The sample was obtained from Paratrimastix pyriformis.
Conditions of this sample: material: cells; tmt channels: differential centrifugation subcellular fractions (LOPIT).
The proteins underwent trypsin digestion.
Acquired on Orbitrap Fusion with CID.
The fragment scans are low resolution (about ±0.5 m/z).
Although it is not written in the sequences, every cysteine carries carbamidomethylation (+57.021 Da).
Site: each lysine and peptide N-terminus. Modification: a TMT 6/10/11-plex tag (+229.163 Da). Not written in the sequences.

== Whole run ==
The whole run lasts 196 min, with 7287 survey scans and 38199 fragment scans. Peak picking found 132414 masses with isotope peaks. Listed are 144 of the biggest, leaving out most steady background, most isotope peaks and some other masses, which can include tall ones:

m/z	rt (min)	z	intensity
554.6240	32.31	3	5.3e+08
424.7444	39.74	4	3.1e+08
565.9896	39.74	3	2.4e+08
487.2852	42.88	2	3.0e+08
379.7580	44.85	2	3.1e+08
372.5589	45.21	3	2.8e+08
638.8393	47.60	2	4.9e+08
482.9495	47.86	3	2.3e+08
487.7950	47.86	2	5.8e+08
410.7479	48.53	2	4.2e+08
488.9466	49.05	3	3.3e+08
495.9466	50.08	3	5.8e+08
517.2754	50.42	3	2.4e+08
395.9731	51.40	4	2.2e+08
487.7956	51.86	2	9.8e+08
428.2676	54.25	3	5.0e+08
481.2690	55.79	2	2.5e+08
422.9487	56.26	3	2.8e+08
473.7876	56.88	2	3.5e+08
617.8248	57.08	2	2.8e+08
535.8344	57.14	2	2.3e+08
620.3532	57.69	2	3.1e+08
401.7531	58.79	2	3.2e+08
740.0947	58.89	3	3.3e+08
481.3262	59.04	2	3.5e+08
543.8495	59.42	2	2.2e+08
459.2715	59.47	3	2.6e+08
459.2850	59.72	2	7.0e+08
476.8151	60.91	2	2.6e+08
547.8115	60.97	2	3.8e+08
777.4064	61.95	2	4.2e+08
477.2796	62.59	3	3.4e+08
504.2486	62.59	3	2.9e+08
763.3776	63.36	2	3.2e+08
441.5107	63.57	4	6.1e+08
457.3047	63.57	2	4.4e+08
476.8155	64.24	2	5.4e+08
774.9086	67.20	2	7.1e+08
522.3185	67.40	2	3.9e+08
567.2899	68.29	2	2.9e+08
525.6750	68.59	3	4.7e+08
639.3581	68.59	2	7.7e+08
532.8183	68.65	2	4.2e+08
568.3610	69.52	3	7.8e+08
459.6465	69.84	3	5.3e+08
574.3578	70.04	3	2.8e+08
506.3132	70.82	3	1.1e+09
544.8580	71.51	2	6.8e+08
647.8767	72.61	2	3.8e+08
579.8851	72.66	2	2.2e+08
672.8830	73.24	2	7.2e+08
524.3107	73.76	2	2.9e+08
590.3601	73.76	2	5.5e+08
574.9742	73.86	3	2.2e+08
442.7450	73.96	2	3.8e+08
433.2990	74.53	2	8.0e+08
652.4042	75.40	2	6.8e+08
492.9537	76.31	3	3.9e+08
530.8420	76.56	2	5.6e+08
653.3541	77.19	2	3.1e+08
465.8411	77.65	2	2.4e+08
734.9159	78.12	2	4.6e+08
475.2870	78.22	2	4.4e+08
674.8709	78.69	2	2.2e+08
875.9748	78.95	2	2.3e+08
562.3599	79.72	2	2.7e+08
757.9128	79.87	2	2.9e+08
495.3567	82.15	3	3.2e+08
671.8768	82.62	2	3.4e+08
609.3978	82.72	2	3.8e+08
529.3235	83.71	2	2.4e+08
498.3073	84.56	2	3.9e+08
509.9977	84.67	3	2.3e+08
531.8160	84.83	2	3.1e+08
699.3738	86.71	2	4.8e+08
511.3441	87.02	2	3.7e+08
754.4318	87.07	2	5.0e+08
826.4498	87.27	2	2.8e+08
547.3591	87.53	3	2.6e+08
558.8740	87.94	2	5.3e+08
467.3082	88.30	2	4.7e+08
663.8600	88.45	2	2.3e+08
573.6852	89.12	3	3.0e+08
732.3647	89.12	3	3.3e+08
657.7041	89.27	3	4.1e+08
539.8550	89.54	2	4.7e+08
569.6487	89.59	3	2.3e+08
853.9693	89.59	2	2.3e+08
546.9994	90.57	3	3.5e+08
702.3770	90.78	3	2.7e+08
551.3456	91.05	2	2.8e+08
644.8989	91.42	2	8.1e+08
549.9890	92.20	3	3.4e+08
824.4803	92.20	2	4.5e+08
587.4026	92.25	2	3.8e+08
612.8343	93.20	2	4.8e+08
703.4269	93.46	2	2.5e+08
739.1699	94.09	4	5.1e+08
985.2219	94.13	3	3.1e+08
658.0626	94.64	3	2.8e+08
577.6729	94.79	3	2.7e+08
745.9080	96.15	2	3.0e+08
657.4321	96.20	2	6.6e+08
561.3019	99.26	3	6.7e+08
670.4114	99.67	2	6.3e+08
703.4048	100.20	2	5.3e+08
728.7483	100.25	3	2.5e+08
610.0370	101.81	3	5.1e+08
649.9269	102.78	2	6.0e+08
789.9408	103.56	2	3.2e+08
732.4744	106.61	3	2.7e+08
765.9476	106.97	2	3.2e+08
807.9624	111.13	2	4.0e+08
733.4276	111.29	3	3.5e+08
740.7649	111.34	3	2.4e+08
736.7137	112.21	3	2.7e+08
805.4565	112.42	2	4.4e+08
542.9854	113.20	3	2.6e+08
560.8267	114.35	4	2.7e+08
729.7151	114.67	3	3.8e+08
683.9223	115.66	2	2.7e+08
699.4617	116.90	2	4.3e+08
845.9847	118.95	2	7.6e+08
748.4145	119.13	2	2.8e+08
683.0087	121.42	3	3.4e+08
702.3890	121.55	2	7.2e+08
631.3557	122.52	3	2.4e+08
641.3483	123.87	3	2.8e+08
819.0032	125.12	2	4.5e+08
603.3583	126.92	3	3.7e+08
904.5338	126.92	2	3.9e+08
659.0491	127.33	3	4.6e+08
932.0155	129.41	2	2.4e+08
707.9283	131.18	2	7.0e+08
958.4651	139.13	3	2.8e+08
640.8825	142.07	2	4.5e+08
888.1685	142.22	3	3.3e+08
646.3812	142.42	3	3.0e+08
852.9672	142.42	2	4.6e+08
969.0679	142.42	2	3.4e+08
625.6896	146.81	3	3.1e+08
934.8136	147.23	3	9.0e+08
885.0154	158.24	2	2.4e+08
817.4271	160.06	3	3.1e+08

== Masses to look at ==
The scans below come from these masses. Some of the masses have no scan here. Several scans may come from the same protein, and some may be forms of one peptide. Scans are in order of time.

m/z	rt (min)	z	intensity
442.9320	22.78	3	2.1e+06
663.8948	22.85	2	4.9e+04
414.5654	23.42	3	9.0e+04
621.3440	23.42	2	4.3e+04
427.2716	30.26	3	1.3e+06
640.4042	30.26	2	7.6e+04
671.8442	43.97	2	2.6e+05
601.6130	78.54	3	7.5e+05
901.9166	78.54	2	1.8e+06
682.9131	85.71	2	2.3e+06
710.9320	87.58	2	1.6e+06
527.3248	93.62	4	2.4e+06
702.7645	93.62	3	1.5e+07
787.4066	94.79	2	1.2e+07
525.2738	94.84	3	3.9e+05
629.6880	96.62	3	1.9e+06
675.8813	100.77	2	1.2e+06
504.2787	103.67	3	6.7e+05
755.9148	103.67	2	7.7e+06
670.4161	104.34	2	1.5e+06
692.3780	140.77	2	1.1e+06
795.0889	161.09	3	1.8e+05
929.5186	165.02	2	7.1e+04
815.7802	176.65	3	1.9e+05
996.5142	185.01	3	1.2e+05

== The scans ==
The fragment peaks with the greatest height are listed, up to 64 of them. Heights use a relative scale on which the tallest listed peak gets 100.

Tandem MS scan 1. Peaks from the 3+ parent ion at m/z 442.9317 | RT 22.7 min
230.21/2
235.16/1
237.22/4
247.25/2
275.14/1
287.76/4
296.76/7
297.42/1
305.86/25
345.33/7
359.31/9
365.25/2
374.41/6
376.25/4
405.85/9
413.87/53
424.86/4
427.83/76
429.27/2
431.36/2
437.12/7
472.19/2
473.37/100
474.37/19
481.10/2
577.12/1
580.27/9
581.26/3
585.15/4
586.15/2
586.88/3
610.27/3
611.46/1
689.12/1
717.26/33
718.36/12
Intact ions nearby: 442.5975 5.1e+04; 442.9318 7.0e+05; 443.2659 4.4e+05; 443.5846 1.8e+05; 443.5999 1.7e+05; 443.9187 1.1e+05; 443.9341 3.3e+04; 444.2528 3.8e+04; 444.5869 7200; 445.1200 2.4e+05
Top candidate: HNVHHPK [98%]
Source protein: 60S ribosomal protein L29 (PAPYR_9767, A0ABQ8UAC0)
Fragment ions:
y2 2+	237.22
y3 2+	305.86
b4 2+	359.31
y4 2+	374.41
y1	376.25
b5 2+	427.83
precursor-H2O 3+	437.12
y2	473.37
y2 isotope	474.37
b2	481.10
b3	580.27
b3 isotope	581.26
y3	610.27
y3 isotope	611.46
b4	717.26
b4 isotope	718.36

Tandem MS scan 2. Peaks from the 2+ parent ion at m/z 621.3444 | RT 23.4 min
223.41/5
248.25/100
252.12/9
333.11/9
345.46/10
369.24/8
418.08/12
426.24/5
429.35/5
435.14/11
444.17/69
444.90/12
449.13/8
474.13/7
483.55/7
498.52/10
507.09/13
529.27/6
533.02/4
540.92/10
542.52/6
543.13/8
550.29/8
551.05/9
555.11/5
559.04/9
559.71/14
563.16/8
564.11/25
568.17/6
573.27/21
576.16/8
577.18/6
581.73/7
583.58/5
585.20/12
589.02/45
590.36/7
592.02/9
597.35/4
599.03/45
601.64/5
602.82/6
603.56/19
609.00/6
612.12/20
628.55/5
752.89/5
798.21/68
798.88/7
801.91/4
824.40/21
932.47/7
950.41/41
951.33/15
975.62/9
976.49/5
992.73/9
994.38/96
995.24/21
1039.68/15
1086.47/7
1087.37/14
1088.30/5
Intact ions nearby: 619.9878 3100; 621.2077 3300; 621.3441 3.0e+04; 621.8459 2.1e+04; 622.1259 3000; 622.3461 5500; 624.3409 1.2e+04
Top candidate: TSAHGDVVAR [90%]
Source protein: RNA cytidine acetyltransferase (PAPYR_794, A0ABQ8UW18)
Fragment ions:
b2	418.08
y4-H2O	426.24
y4	444.17
y5	559.04
precursor-H2O 2+	612.12
b6	798.21
y8	824.40

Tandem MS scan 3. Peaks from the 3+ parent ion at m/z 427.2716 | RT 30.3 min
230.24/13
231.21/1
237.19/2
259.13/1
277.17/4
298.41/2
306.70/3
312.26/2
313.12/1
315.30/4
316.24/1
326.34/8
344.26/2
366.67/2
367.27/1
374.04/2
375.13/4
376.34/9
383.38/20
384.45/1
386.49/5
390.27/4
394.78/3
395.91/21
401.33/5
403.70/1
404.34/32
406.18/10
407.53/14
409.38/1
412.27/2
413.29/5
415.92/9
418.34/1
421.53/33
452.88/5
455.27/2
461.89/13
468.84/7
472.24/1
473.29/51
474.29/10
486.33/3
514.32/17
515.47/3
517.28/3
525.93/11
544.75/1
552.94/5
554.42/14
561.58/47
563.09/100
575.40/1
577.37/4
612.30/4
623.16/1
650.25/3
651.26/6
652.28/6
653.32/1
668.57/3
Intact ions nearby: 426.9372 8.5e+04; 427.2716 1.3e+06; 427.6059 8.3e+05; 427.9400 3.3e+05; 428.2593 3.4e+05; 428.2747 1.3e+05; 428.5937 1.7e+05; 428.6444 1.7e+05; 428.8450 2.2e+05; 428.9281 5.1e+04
Top candidate: NGIHRPK [99%]
Source protein: 60S ribosomal protein L29 (PAPYR_9767, A0ABQ8UAC0)
Fragment ions:
b4 2+	326.34
b1	344.26
y1	376.34
b2	401.33
b5 2+	404.34
precursor-H2O 3+	421.53
b6 2+	452.88
y6 2+	468.84
y2	473.29
y2 isotope	474.29
a3	486.33
b3	514.32
b3 isotope	515.47
b4	651.26

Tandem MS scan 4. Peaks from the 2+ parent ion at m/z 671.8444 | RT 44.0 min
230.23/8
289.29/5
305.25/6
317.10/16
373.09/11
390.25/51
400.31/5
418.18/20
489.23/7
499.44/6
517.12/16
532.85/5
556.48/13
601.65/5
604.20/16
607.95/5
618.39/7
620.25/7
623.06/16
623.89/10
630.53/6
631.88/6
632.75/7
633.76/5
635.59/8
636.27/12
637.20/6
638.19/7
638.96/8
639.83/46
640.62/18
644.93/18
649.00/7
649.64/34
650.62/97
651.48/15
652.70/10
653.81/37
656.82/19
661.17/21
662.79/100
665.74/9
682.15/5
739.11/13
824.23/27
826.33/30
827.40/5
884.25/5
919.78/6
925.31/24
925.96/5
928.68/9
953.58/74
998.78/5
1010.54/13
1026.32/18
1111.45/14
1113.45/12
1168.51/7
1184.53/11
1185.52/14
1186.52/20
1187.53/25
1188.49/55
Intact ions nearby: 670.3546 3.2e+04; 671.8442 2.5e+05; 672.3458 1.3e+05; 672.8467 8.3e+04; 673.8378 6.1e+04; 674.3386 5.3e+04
Top candidate: STVSGYEGTGR [99%]
Source protein: RNA cytidine acetyltransferase (PAPYR_794, A0ABQ8UW18)
Fragment ions:
a1	289.29
b1	317.10
y4-NH3	373.09
y4 or a2	390.25
b2-H2O	400.31
b2	418.18
a3	489.23
b3	517.12
b4	604.20
b5	661.17
precursor-H2O 2+	662.79
y6	682.15
y7	739.11
b6	824.23
y8	826.33
y8 isotope	827.40
y9	925.31
b7	953.58
b8	1010.54
y10	1026.32
b9	1111.45
b10	1168.51

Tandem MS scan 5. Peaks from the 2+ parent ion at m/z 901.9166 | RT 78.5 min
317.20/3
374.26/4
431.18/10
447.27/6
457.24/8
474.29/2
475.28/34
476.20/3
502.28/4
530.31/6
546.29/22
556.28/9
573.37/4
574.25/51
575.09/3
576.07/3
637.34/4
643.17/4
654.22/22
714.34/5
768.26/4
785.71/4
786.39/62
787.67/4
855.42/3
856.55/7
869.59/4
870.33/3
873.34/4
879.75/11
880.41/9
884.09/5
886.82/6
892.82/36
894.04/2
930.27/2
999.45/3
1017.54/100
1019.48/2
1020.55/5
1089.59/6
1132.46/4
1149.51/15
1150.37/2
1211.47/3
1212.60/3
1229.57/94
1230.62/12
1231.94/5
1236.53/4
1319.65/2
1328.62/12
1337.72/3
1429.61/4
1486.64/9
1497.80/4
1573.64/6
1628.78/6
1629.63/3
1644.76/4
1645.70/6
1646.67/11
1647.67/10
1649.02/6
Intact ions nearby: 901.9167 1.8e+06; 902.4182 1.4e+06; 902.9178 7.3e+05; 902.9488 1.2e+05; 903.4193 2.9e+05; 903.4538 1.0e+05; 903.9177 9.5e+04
Top candidate: SGTVPDSFESTCMR [99%]
Source protein: Zinc finger protein ZPR1 (PAPYR_5223, A0ABQ8UQF1)
Fragment ions:
b1	317.20
b2	374.26
a3	447.27
b3-H2O	457.24
b3	475.28
b3 isotope	476.20
a4	546.29
b4-H2O	556.28
b4	574.25
b4 isotope	575.09
y5-NH3	637.34
y5	654.22
b6	786.39
b7-H2O	855.42
b7	873.34
precursor-H2O 2+	892.82
y7	930.27
y8-H2O	999.45
y8	1017.54
b8	1020.55
y9	1132.46
b9	1149.51
b9 isotope	1150.37
y10-H2O	1211.47
y10	1229.57
y10 isotope	1230.62
b10	1236.53
b11-H2O	1319.65
y11	1328.62
b11	1337.72
y12	1429.61
y13	1486.64
b12	1497.80
b13	1628.78
b13 isotope	1629.63

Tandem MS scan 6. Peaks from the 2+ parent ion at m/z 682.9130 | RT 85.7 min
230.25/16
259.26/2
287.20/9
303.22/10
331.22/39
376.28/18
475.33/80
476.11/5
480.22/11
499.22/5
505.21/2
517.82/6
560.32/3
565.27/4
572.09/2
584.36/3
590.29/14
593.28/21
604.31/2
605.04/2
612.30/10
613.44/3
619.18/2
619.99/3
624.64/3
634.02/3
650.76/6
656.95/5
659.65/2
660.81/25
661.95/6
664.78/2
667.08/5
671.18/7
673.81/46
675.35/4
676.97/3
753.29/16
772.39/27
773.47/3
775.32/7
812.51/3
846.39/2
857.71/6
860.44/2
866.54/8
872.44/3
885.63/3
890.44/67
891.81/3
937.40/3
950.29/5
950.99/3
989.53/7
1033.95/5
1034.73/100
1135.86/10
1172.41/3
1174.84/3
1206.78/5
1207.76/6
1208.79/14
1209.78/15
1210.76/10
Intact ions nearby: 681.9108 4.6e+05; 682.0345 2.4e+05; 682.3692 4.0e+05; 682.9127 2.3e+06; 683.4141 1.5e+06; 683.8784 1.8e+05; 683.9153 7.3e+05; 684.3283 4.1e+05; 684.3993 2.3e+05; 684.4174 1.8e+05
Top candidate: TPALYDVK [99%]
Source protein: CCR4-NOT transcription complex subunit 10 (PAPYR_8443, A0ABQ8UF71)
Fragment ions:
a1	303.22
b1	331.22
y1	376.28
y2	475.33
b3	499.22
y7 2+	517.82
a4	584.36
y3	590.29
b4	612.30
b4 isotope	613.44
precursor-H2O 2+	673.81
y4	753.29
b5	775.32
y5	866.54
b6-H2O	872.44
b6	890.44
b7	989.53
y7	1034.73

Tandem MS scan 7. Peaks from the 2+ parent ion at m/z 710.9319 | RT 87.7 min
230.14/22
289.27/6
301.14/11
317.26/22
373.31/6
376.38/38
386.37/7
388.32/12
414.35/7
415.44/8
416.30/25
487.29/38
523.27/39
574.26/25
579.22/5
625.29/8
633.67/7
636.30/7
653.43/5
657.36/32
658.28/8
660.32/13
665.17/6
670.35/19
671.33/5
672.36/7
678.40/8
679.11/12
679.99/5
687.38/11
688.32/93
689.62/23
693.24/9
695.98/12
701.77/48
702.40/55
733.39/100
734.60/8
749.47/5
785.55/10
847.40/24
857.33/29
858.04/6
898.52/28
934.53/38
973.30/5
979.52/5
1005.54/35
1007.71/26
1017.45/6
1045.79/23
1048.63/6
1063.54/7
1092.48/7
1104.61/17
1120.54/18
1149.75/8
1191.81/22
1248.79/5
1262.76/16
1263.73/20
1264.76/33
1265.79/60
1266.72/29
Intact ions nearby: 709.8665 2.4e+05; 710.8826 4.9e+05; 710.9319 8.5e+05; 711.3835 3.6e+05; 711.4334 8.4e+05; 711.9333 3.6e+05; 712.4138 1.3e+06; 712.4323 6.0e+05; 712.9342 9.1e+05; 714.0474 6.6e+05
Top candidate: SVASNPIFK [99%]
Source protein: TAR RNA loop binding protein (PAPYR_5422, A0ABQ8UJA2)
Fragment ions:
a1	289.27
b1	317.26
y1	376.38
a2	388.32
b2	416.30
b3	487.29
y2	523.27
b4	574.26
y3	636.30
a5	660.32
b5-H2O	670.35
b5	688.32
precursor-H2O 2+	701.77
y4	733.39
b6	785.55
y5	847.40
b7	898.52
y6	934.53
y7	1005.54
b8	1045.79
y8	1104.61

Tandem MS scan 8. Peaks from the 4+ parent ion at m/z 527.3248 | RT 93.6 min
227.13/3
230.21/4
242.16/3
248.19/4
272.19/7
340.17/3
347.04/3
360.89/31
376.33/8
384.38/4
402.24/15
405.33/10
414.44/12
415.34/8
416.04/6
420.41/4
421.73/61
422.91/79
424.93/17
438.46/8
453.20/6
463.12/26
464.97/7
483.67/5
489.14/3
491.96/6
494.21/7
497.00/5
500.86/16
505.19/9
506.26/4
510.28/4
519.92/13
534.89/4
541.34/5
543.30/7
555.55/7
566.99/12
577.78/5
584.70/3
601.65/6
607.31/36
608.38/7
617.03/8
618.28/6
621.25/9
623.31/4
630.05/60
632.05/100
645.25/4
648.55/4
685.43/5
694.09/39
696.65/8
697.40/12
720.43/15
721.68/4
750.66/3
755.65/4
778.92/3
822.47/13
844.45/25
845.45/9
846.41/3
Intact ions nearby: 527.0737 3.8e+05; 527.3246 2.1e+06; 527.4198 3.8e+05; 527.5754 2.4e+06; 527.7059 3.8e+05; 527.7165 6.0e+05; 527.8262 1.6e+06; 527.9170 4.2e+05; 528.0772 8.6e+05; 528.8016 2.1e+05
Top candidate: TYILQGKPELEK [99%]
Source protein: AP-2 complex subunit mu (PAPYR_3855, A0ABQ8ULR8)
Fragment ions:
b4 2+	360.89
y1	376.33
y5 2+	422.91
b5 2+	424.93
b6 2+	453.20
y8 3+	463.12
b2	494.21
y9 3+	500.86
y2	505.19
y2 isotope	506.26
b3	607.31
b3 isotope	608.38
y3	618.28
y7 2+	630.05
b7 2+	632.05
y8 2+	694.09
b4	720.43
y5	844.45
y5 isotope	845.45

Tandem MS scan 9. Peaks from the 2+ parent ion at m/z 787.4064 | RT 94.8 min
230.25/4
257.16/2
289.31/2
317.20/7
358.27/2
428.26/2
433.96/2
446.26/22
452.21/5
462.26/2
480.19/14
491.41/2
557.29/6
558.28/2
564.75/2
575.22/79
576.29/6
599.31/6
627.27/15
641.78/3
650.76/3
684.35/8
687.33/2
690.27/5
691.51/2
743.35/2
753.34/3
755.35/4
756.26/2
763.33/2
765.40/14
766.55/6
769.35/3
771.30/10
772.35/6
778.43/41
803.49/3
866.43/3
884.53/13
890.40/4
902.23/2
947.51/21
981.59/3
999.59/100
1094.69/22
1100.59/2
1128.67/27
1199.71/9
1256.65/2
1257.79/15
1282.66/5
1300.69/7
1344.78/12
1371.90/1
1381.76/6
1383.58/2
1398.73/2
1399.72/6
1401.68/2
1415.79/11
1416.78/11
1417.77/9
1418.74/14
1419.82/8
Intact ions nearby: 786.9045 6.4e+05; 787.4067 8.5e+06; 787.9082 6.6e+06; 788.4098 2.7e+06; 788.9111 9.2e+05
Top candidate: SYFGSLDEATVR [99%]
Source protein: AP-2 complex subunit mu (PAPYR_3855, A0ABQ8ULR8)
Fragment ions:
a1	289.31
b1	317.20
y4-H2O	428.26
y4	446.26
a2	452.21
b2-H2O	462.26
b2	480.19
y5-H2O	557.29
y5	575.22
y5 isotope	576.29
a3	599.31
b3	627.27
b4	684.35
y6	690.27
b5-H2O	753.34
b5	771.30
b5 isotope	772.35
precursor-H2O 2+	778.43
y7	803.49
b6-H2O	866.43
b6	884.53
y8	890.40
y9	947.51
b7-H2O	981.59
b7	999.59
y10	1094.69
a8	1100.59
b8	1128.67
b9	1199.71
y11	1257.79
b10-H2O	1282.66
b10	1300.69
b11-H2O	1381.76
b11	1399.72

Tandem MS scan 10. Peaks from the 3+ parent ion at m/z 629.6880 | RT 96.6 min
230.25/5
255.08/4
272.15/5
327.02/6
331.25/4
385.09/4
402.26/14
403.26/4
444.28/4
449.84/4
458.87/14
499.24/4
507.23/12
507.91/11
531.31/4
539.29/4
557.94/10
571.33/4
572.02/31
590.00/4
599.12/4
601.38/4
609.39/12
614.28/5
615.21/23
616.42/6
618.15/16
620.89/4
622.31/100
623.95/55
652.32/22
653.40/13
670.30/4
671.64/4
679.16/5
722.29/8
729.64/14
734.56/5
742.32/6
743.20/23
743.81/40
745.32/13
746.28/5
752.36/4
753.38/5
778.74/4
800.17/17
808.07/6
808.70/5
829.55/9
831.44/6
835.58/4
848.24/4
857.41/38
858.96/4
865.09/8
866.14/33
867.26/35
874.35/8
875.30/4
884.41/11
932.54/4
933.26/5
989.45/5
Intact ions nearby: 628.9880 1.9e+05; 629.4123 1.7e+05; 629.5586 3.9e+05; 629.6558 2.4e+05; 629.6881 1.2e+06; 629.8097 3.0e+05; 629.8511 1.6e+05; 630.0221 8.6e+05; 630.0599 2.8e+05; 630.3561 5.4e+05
Top candidate: TLGQLRDEITEINR [98%]
Source protein: Pre-mRNA-splicing factor SPF27 (PAPYR_6316, A0ABQ8UFJ7)
Fragment ions:
y2-NH3	272.15
b1	331.25
y3	402.26
y3 isotope	403.26
b2	444.28
b7 2+	507.23
y4	531.31
b8 2+	572.02
y5-H2O	614.28
y5-NH3	615.21
precursor-H2O 3+	623.95
y12 2+	722.29
b5	742.32
b11 2+	743.81
y6	745.32
y6 isotope	746.28
b12 2+	800.17
b13 2+	857.41
y7	874.35
y7 isotope	875.30
y8	989.45

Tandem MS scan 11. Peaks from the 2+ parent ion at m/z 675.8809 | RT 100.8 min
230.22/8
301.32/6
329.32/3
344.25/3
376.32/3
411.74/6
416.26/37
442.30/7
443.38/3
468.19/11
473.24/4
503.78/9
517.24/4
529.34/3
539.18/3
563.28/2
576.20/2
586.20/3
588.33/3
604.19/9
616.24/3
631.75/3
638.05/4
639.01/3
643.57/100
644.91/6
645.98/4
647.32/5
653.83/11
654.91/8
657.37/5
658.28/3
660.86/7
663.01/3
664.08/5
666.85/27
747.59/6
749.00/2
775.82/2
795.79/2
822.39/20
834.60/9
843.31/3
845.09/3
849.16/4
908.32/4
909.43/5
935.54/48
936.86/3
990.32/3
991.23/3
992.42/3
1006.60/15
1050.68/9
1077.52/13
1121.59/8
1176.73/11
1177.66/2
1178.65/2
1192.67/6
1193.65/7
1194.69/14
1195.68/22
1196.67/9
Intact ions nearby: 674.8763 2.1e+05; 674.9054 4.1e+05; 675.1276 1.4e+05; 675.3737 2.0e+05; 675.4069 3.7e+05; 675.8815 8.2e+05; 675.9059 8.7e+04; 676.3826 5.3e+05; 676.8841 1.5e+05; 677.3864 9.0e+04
Top candidate: ADTSAFLAAVR [98%]
Source protein: TAR RNA loop binding protein (PAPYR_5422, A0ABQ8UJA2)
Fragment ions:
b1	301.32
y4 or b2	416.26
y9 2+	468.19
b3	517.24
y5	529.34
a4	576.20
b4-H2O	586.20
b4	604.19
b5-H2O	657.37
b5-H2O isotope	658.28
precursor-H2O 2+	666.85
y7	747.59
b6	822.39
y8	834.60
y9	935.54
b8	1006.60
y10	1050.68
b9	1077.52
b10	1176.73
b10 isotope	1177.66

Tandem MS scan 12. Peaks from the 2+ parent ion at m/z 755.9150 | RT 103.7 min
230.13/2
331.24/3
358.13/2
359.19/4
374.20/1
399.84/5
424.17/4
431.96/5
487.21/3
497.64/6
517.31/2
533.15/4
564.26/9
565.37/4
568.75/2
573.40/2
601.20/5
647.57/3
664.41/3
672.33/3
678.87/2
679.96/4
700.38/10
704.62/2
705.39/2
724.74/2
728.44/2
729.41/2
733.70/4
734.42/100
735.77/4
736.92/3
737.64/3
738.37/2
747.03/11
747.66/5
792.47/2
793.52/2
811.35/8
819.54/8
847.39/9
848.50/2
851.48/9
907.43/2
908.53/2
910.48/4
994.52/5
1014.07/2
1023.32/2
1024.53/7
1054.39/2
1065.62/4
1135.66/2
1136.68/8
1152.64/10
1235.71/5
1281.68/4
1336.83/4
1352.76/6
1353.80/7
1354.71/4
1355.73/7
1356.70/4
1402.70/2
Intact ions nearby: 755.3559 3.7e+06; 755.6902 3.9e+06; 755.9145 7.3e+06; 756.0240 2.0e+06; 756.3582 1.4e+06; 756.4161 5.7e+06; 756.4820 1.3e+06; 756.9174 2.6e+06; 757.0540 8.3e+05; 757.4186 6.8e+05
Top candidate: EQNVFFAAVTR [99%]
Source protein: AP-2 complex subunit mu (PAPYR_3855, A0ABQ8ULR8)
Fragment ions:
a1	331.24
b1	359.19
b2	487.21
y5	517.31
a3	573.40
b3	601.20
y6	664.41
a4	672.33
b4	700.38
precursor-H2O 2+	747.03
y7	811.35
a5	819.54
b5	847.39
b5 isotope	848.50
y8	910.48
b6	994.52
y9	1024.53
b7	1065.62
b8	1136.68
y10	1152.64
b9	1235.71
b10	1336.83

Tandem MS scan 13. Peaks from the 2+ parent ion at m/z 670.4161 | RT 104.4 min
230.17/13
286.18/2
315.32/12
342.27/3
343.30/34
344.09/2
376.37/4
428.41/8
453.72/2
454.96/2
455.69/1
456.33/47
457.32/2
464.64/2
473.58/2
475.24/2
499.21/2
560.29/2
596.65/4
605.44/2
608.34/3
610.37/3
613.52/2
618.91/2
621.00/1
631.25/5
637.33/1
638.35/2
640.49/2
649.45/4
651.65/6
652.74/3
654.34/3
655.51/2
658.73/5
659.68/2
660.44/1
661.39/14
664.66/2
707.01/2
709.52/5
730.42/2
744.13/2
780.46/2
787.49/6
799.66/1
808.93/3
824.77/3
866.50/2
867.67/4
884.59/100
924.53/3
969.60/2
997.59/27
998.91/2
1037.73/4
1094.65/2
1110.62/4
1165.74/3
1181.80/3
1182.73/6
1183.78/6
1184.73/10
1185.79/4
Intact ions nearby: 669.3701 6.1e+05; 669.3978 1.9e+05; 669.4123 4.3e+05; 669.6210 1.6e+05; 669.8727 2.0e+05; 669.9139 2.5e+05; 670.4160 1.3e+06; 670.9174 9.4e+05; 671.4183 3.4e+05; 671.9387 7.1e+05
Top candidate: LLPGVASGLGAR [99%]
Source protein: TAR RNA loop binding protein (PAPYR_5422, A0ABQ8UJA2)
Fragment ions:
a1	315.32
b1	343.30
a2	428.41
b2	456.33
b2 isotope	457.32
y6	560.29
b4	610.37
precursor-H2O 2+	661.39
b5	709.52
b6	780.46
y9	787.49
y10-H2O	866.50
b7	867.67
y10	884.59
b8	924.53
y11	997.59
b9	1037.73
b10	1094.65
b11	1165.74

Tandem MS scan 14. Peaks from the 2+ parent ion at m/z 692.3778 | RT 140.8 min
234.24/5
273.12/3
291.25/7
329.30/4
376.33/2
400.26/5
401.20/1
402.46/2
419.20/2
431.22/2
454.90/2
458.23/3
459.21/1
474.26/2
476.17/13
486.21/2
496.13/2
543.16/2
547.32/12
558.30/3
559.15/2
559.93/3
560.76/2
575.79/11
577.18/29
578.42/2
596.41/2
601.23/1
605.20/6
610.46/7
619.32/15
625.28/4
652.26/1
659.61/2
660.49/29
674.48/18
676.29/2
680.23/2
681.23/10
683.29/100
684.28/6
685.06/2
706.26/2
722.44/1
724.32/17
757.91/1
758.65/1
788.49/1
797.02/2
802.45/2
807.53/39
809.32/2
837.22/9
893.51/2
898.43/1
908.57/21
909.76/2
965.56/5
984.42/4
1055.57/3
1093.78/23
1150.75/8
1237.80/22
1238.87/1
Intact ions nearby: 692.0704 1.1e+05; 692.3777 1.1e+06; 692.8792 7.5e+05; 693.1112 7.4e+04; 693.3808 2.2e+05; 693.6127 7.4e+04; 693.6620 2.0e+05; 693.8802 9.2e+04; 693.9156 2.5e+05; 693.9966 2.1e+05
Top candidate: no confident match

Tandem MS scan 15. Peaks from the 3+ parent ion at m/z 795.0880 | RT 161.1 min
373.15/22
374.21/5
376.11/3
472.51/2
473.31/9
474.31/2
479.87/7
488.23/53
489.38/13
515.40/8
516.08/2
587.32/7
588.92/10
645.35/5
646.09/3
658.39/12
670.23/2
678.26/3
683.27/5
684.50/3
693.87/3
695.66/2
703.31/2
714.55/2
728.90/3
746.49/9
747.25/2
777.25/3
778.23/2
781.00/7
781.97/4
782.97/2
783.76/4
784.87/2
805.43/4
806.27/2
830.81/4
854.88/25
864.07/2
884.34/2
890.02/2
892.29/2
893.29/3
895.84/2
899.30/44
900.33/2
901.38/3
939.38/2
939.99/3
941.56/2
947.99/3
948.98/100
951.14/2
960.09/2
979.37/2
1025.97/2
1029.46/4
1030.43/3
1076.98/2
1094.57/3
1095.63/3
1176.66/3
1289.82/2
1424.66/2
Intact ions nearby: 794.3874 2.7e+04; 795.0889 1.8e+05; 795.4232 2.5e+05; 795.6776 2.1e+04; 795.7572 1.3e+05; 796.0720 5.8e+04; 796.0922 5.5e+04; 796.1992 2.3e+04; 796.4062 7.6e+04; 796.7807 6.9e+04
Top candidate: GSVPIFAGAFLDSSFAVDPTR [99%]
Source protein: G-protein coupled receptors family 2 profile 2 domain-containing protein (PAPYR_1185, A0ABQ8UT63)
Fragment ions:
y3	373.15
b3	473.31
b3 isotope	474.31
y4	488.23
y4 isotope	489.38
b9 2+	515.40
y5	587.32
b10 2+	588.92
b11 2+	645.35
y6	658.39
b12-H2O 2+	693.87
b13 2+	746.49
b14-H2O 2+	781.00
y7	805.43
y7 isotope	806.27
b15-H2O 2+ or b15-NH3 2+	854.88
b16 2+	899.30
b17 2+	948.98
b9	1029.46
b9 isotope	1030.43
y10	1094.57
b10	1176.66
b11	1289.82

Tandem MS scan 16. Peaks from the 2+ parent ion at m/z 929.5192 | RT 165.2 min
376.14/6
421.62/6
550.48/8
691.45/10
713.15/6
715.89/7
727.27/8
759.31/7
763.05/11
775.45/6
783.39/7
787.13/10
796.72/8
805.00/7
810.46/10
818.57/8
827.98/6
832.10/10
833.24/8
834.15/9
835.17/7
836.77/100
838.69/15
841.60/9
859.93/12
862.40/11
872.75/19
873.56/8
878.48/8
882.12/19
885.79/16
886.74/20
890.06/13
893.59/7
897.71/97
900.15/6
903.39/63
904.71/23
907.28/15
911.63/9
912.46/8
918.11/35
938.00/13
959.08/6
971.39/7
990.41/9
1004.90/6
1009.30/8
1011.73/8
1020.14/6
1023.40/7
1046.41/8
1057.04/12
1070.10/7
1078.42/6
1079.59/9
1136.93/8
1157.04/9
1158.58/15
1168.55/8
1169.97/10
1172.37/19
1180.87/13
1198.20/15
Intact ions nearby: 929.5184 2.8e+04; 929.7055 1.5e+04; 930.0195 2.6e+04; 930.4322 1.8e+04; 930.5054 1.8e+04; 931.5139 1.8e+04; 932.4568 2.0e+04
Top candidate: none found

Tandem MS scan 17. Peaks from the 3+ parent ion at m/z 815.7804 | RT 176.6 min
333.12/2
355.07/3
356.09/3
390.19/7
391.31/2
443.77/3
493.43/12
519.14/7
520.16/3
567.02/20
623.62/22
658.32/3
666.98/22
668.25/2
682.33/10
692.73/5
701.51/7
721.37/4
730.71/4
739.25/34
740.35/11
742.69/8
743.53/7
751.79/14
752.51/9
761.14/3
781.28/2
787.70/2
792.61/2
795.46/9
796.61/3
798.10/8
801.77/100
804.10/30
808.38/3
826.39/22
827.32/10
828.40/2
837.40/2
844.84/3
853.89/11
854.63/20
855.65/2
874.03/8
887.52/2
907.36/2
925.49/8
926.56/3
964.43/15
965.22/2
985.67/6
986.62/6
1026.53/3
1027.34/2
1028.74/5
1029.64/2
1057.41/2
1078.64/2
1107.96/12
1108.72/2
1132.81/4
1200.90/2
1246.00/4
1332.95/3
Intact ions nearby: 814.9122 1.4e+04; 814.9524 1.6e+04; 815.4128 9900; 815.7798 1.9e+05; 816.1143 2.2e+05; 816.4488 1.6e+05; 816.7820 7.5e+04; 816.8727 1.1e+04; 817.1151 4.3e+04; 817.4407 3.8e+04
Against scan 4, this peptide measures about 1102.65 Da heavier. Recurring here: scan 4's y6, y7, y8, y9 and y10.
Top candidate: LLGPYLVFLSSTVSGYEGTGR [99%]
Source protein: RNA cytidine acetyltransferase (PAPYR_794, A0ABQ8UW18)
Fragment ions:
y3	333.12
y4	390.19
y4 isotope	391.31
b7 2+	493.43
y5	519.14
y5 isotope	520.16
b8 2+	567.02
b9 2+	623.62
b10 2+	666.98
y6	682.33
b11-H2O 2+	701.51
y7-H2O	721.37
y7	739.25
y7 isotope	740.35
b12 2+	761.14
b13-H2O 2+	801.77
y8-H2O	808.38
y8	826.39
y8 isotope	827.32
b14 2+	853.89
y9	925.49
y9 isotope	926.56
b16 2+	964.43
b7	985.67
y10	1026.53
b17 2+	1028.74
b19 2+	1107.96
b8	1132.81
b10	1332.95

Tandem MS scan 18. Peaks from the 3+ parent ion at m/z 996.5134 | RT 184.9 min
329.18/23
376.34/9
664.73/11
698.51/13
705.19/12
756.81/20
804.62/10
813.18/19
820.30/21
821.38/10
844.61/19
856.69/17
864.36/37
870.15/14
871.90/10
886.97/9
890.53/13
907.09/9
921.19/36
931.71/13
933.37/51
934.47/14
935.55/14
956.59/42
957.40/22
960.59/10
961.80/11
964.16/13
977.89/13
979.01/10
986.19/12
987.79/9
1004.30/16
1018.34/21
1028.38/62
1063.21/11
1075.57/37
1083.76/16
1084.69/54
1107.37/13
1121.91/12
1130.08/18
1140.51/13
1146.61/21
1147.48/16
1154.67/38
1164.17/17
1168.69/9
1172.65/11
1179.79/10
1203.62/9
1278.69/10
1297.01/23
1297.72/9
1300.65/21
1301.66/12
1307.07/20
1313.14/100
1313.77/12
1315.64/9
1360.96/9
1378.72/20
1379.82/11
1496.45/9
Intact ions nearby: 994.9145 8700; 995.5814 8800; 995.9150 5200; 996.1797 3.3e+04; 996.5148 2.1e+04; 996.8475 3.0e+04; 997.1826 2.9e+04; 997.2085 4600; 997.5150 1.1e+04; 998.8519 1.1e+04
Top candidate: VPPDPFLTCASVDVLAAALDENVMGR at M+1 [90%]
Source protein: TAR RNA loop binding protein (PAPYR_5422, A0ABQ8UJA2)
Fragment ions:
b1	329.18
y6	705.19
y7	820.30
y7 isotope	821.38
b14 2+	864.36
b15 2+	921.19
y8	933.37
y8 isotope	934.47
b16 2+	956.59
y9	1004.30
y10	1075.57
y11	1146.61
y11 isotope	1147.48
b23 2+	1313.14

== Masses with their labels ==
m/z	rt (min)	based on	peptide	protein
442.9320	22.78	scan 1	HNVHHPK	60S ribosomal protein L29 (A0ABQ8UAC0)
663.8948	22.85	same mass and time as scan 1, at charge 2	HNVHHPK	60S ribosomal protein L29 (A0ABQ8UAC0)
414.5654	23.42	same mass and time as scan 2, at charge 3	TSAHGDVVAR	RNA cytidine acetyltransferase (A0ABQ8UW18)
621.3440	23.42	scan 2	TSAHGDVVAR	RNA cytidine acetyltransferase (A0ABQ8UW18)
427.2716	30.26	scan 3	NGIHRPK	60S ribosomal protein L29 (A0ABQ8UAC0)
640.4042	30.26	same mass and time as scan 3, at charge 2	NGIHRPK	60S ribosomal protein L29 (A0ABQ8UAC0)
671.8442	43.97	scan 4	STVSGYEGTGR	RNA cytidine acetyltransferase (A0ABQ8UW18)
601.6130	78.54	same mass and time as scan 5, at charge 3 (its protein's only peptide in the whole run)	SGTVPDSFESTCMR	Zinc finger protein ZPR1 (A0ABQ8UQF1) (rests on one peptide)
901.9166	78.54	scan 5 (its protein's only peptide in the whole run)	SGTVPDSFESTCMR	Zinc finger protein ZPR1 (A0ABQ8UQF1) (rests on one peptide)
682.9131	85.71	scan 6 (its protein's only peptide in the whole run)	TPALYDVK	CCR4-NOT transcription complex subunit 10 (A0ABQ8UF71) (rests on one peptide)
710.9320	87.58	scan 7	SVASNPIFK	TAR RNA loop binding protein (A0ABQ8UJA2)
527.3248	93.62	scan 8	TYILQGKPELEK	AP-2 complex subunit mu (A0ABQ8ULR8)
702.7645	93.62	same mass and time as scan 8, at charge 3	TYILQGKPELEK	AP-2 complex subunit mu (A0ABQ8ULR8)
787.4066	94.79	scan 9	SYFGSLDEATVR	AP-2 complex subunit mu (A0ABQ8ULR8)
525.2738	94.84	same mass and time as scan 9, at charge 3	SYFGSLDEATVR	AP-2 complex subunit mu (A0ABQ8ULR8)
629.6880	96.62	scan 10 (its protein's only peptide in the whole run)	TLGQLRDEITEINR	Pre-mRNA-splicing factor SPF27 (A0ABQ8UFJ7) (rests on one peptide)
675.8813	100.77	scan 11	ADTSAFLAAVR	TAR RNA loop binding protein (A0ABQ8UJA2)
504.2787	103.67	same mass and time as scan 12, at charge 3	EQNVFFAAVTR	AP-2 complex subunit mu (A0ABQ8ULR8)
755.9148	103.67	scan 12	EQNVFFAAVTR	AP-2 complex subunit mu (A0ABQ8ULR8)
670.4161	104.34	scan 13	LLPGVASGLGAR	TAR RNA loop binding protein (A0ABQ8UJA2)
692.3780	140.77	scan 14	unknown	-
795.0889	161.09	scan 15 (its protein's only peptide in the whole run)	GSVPIFAGAFLDSSFAVDPTR	G-protein coupled receptors family 2 profile 2 domain-containing protein (A0ABQ8UT63) (rests on one peptide)
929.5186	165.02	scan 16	unknown	-
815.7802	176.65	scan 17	LLGPYLVFLSSTVSGYEGTGR	RNA cytidine acetyltransferase (A0ABQ8UW18)
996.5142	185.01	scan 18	VPPDPFLTCASVDVLAAALDENVMGR at M+1	TAR RNA loop binding protein (A0ABQ8UJA2)

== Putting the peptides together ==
- Scans 1 and 3: 2 peptides of 60S ribosomal protein L29 (PAPYR_9767, A0ABQ8UAC0). These scans cover residues 53-59 and 83-89 of its 95 residues.
- Scans 2, 4 and 17: 3 peptides of RNA cytidine acetyltransferase (PAPYR_794, A0ABQ8UW18). These scans cover residues 127-136 and 392-412 of its 647 residues.
- Scans 7, 11, 13 and 18: 4 peptides of TAR RNA loop binding protein (PAPYR_5422, A0ABQ8UJA2). These scans cover residues 35-45, 571-582, 1371-1396 and 1548-1556 of its 1726 residues.
- Scans 8, 9 and 12: 3 peptides of AP-2 complex subunit mu (PAPYR_3855, A0ABQ8ULR8). These scans cover residues 59-69, 90-101 and 130-141 of its 499 residues.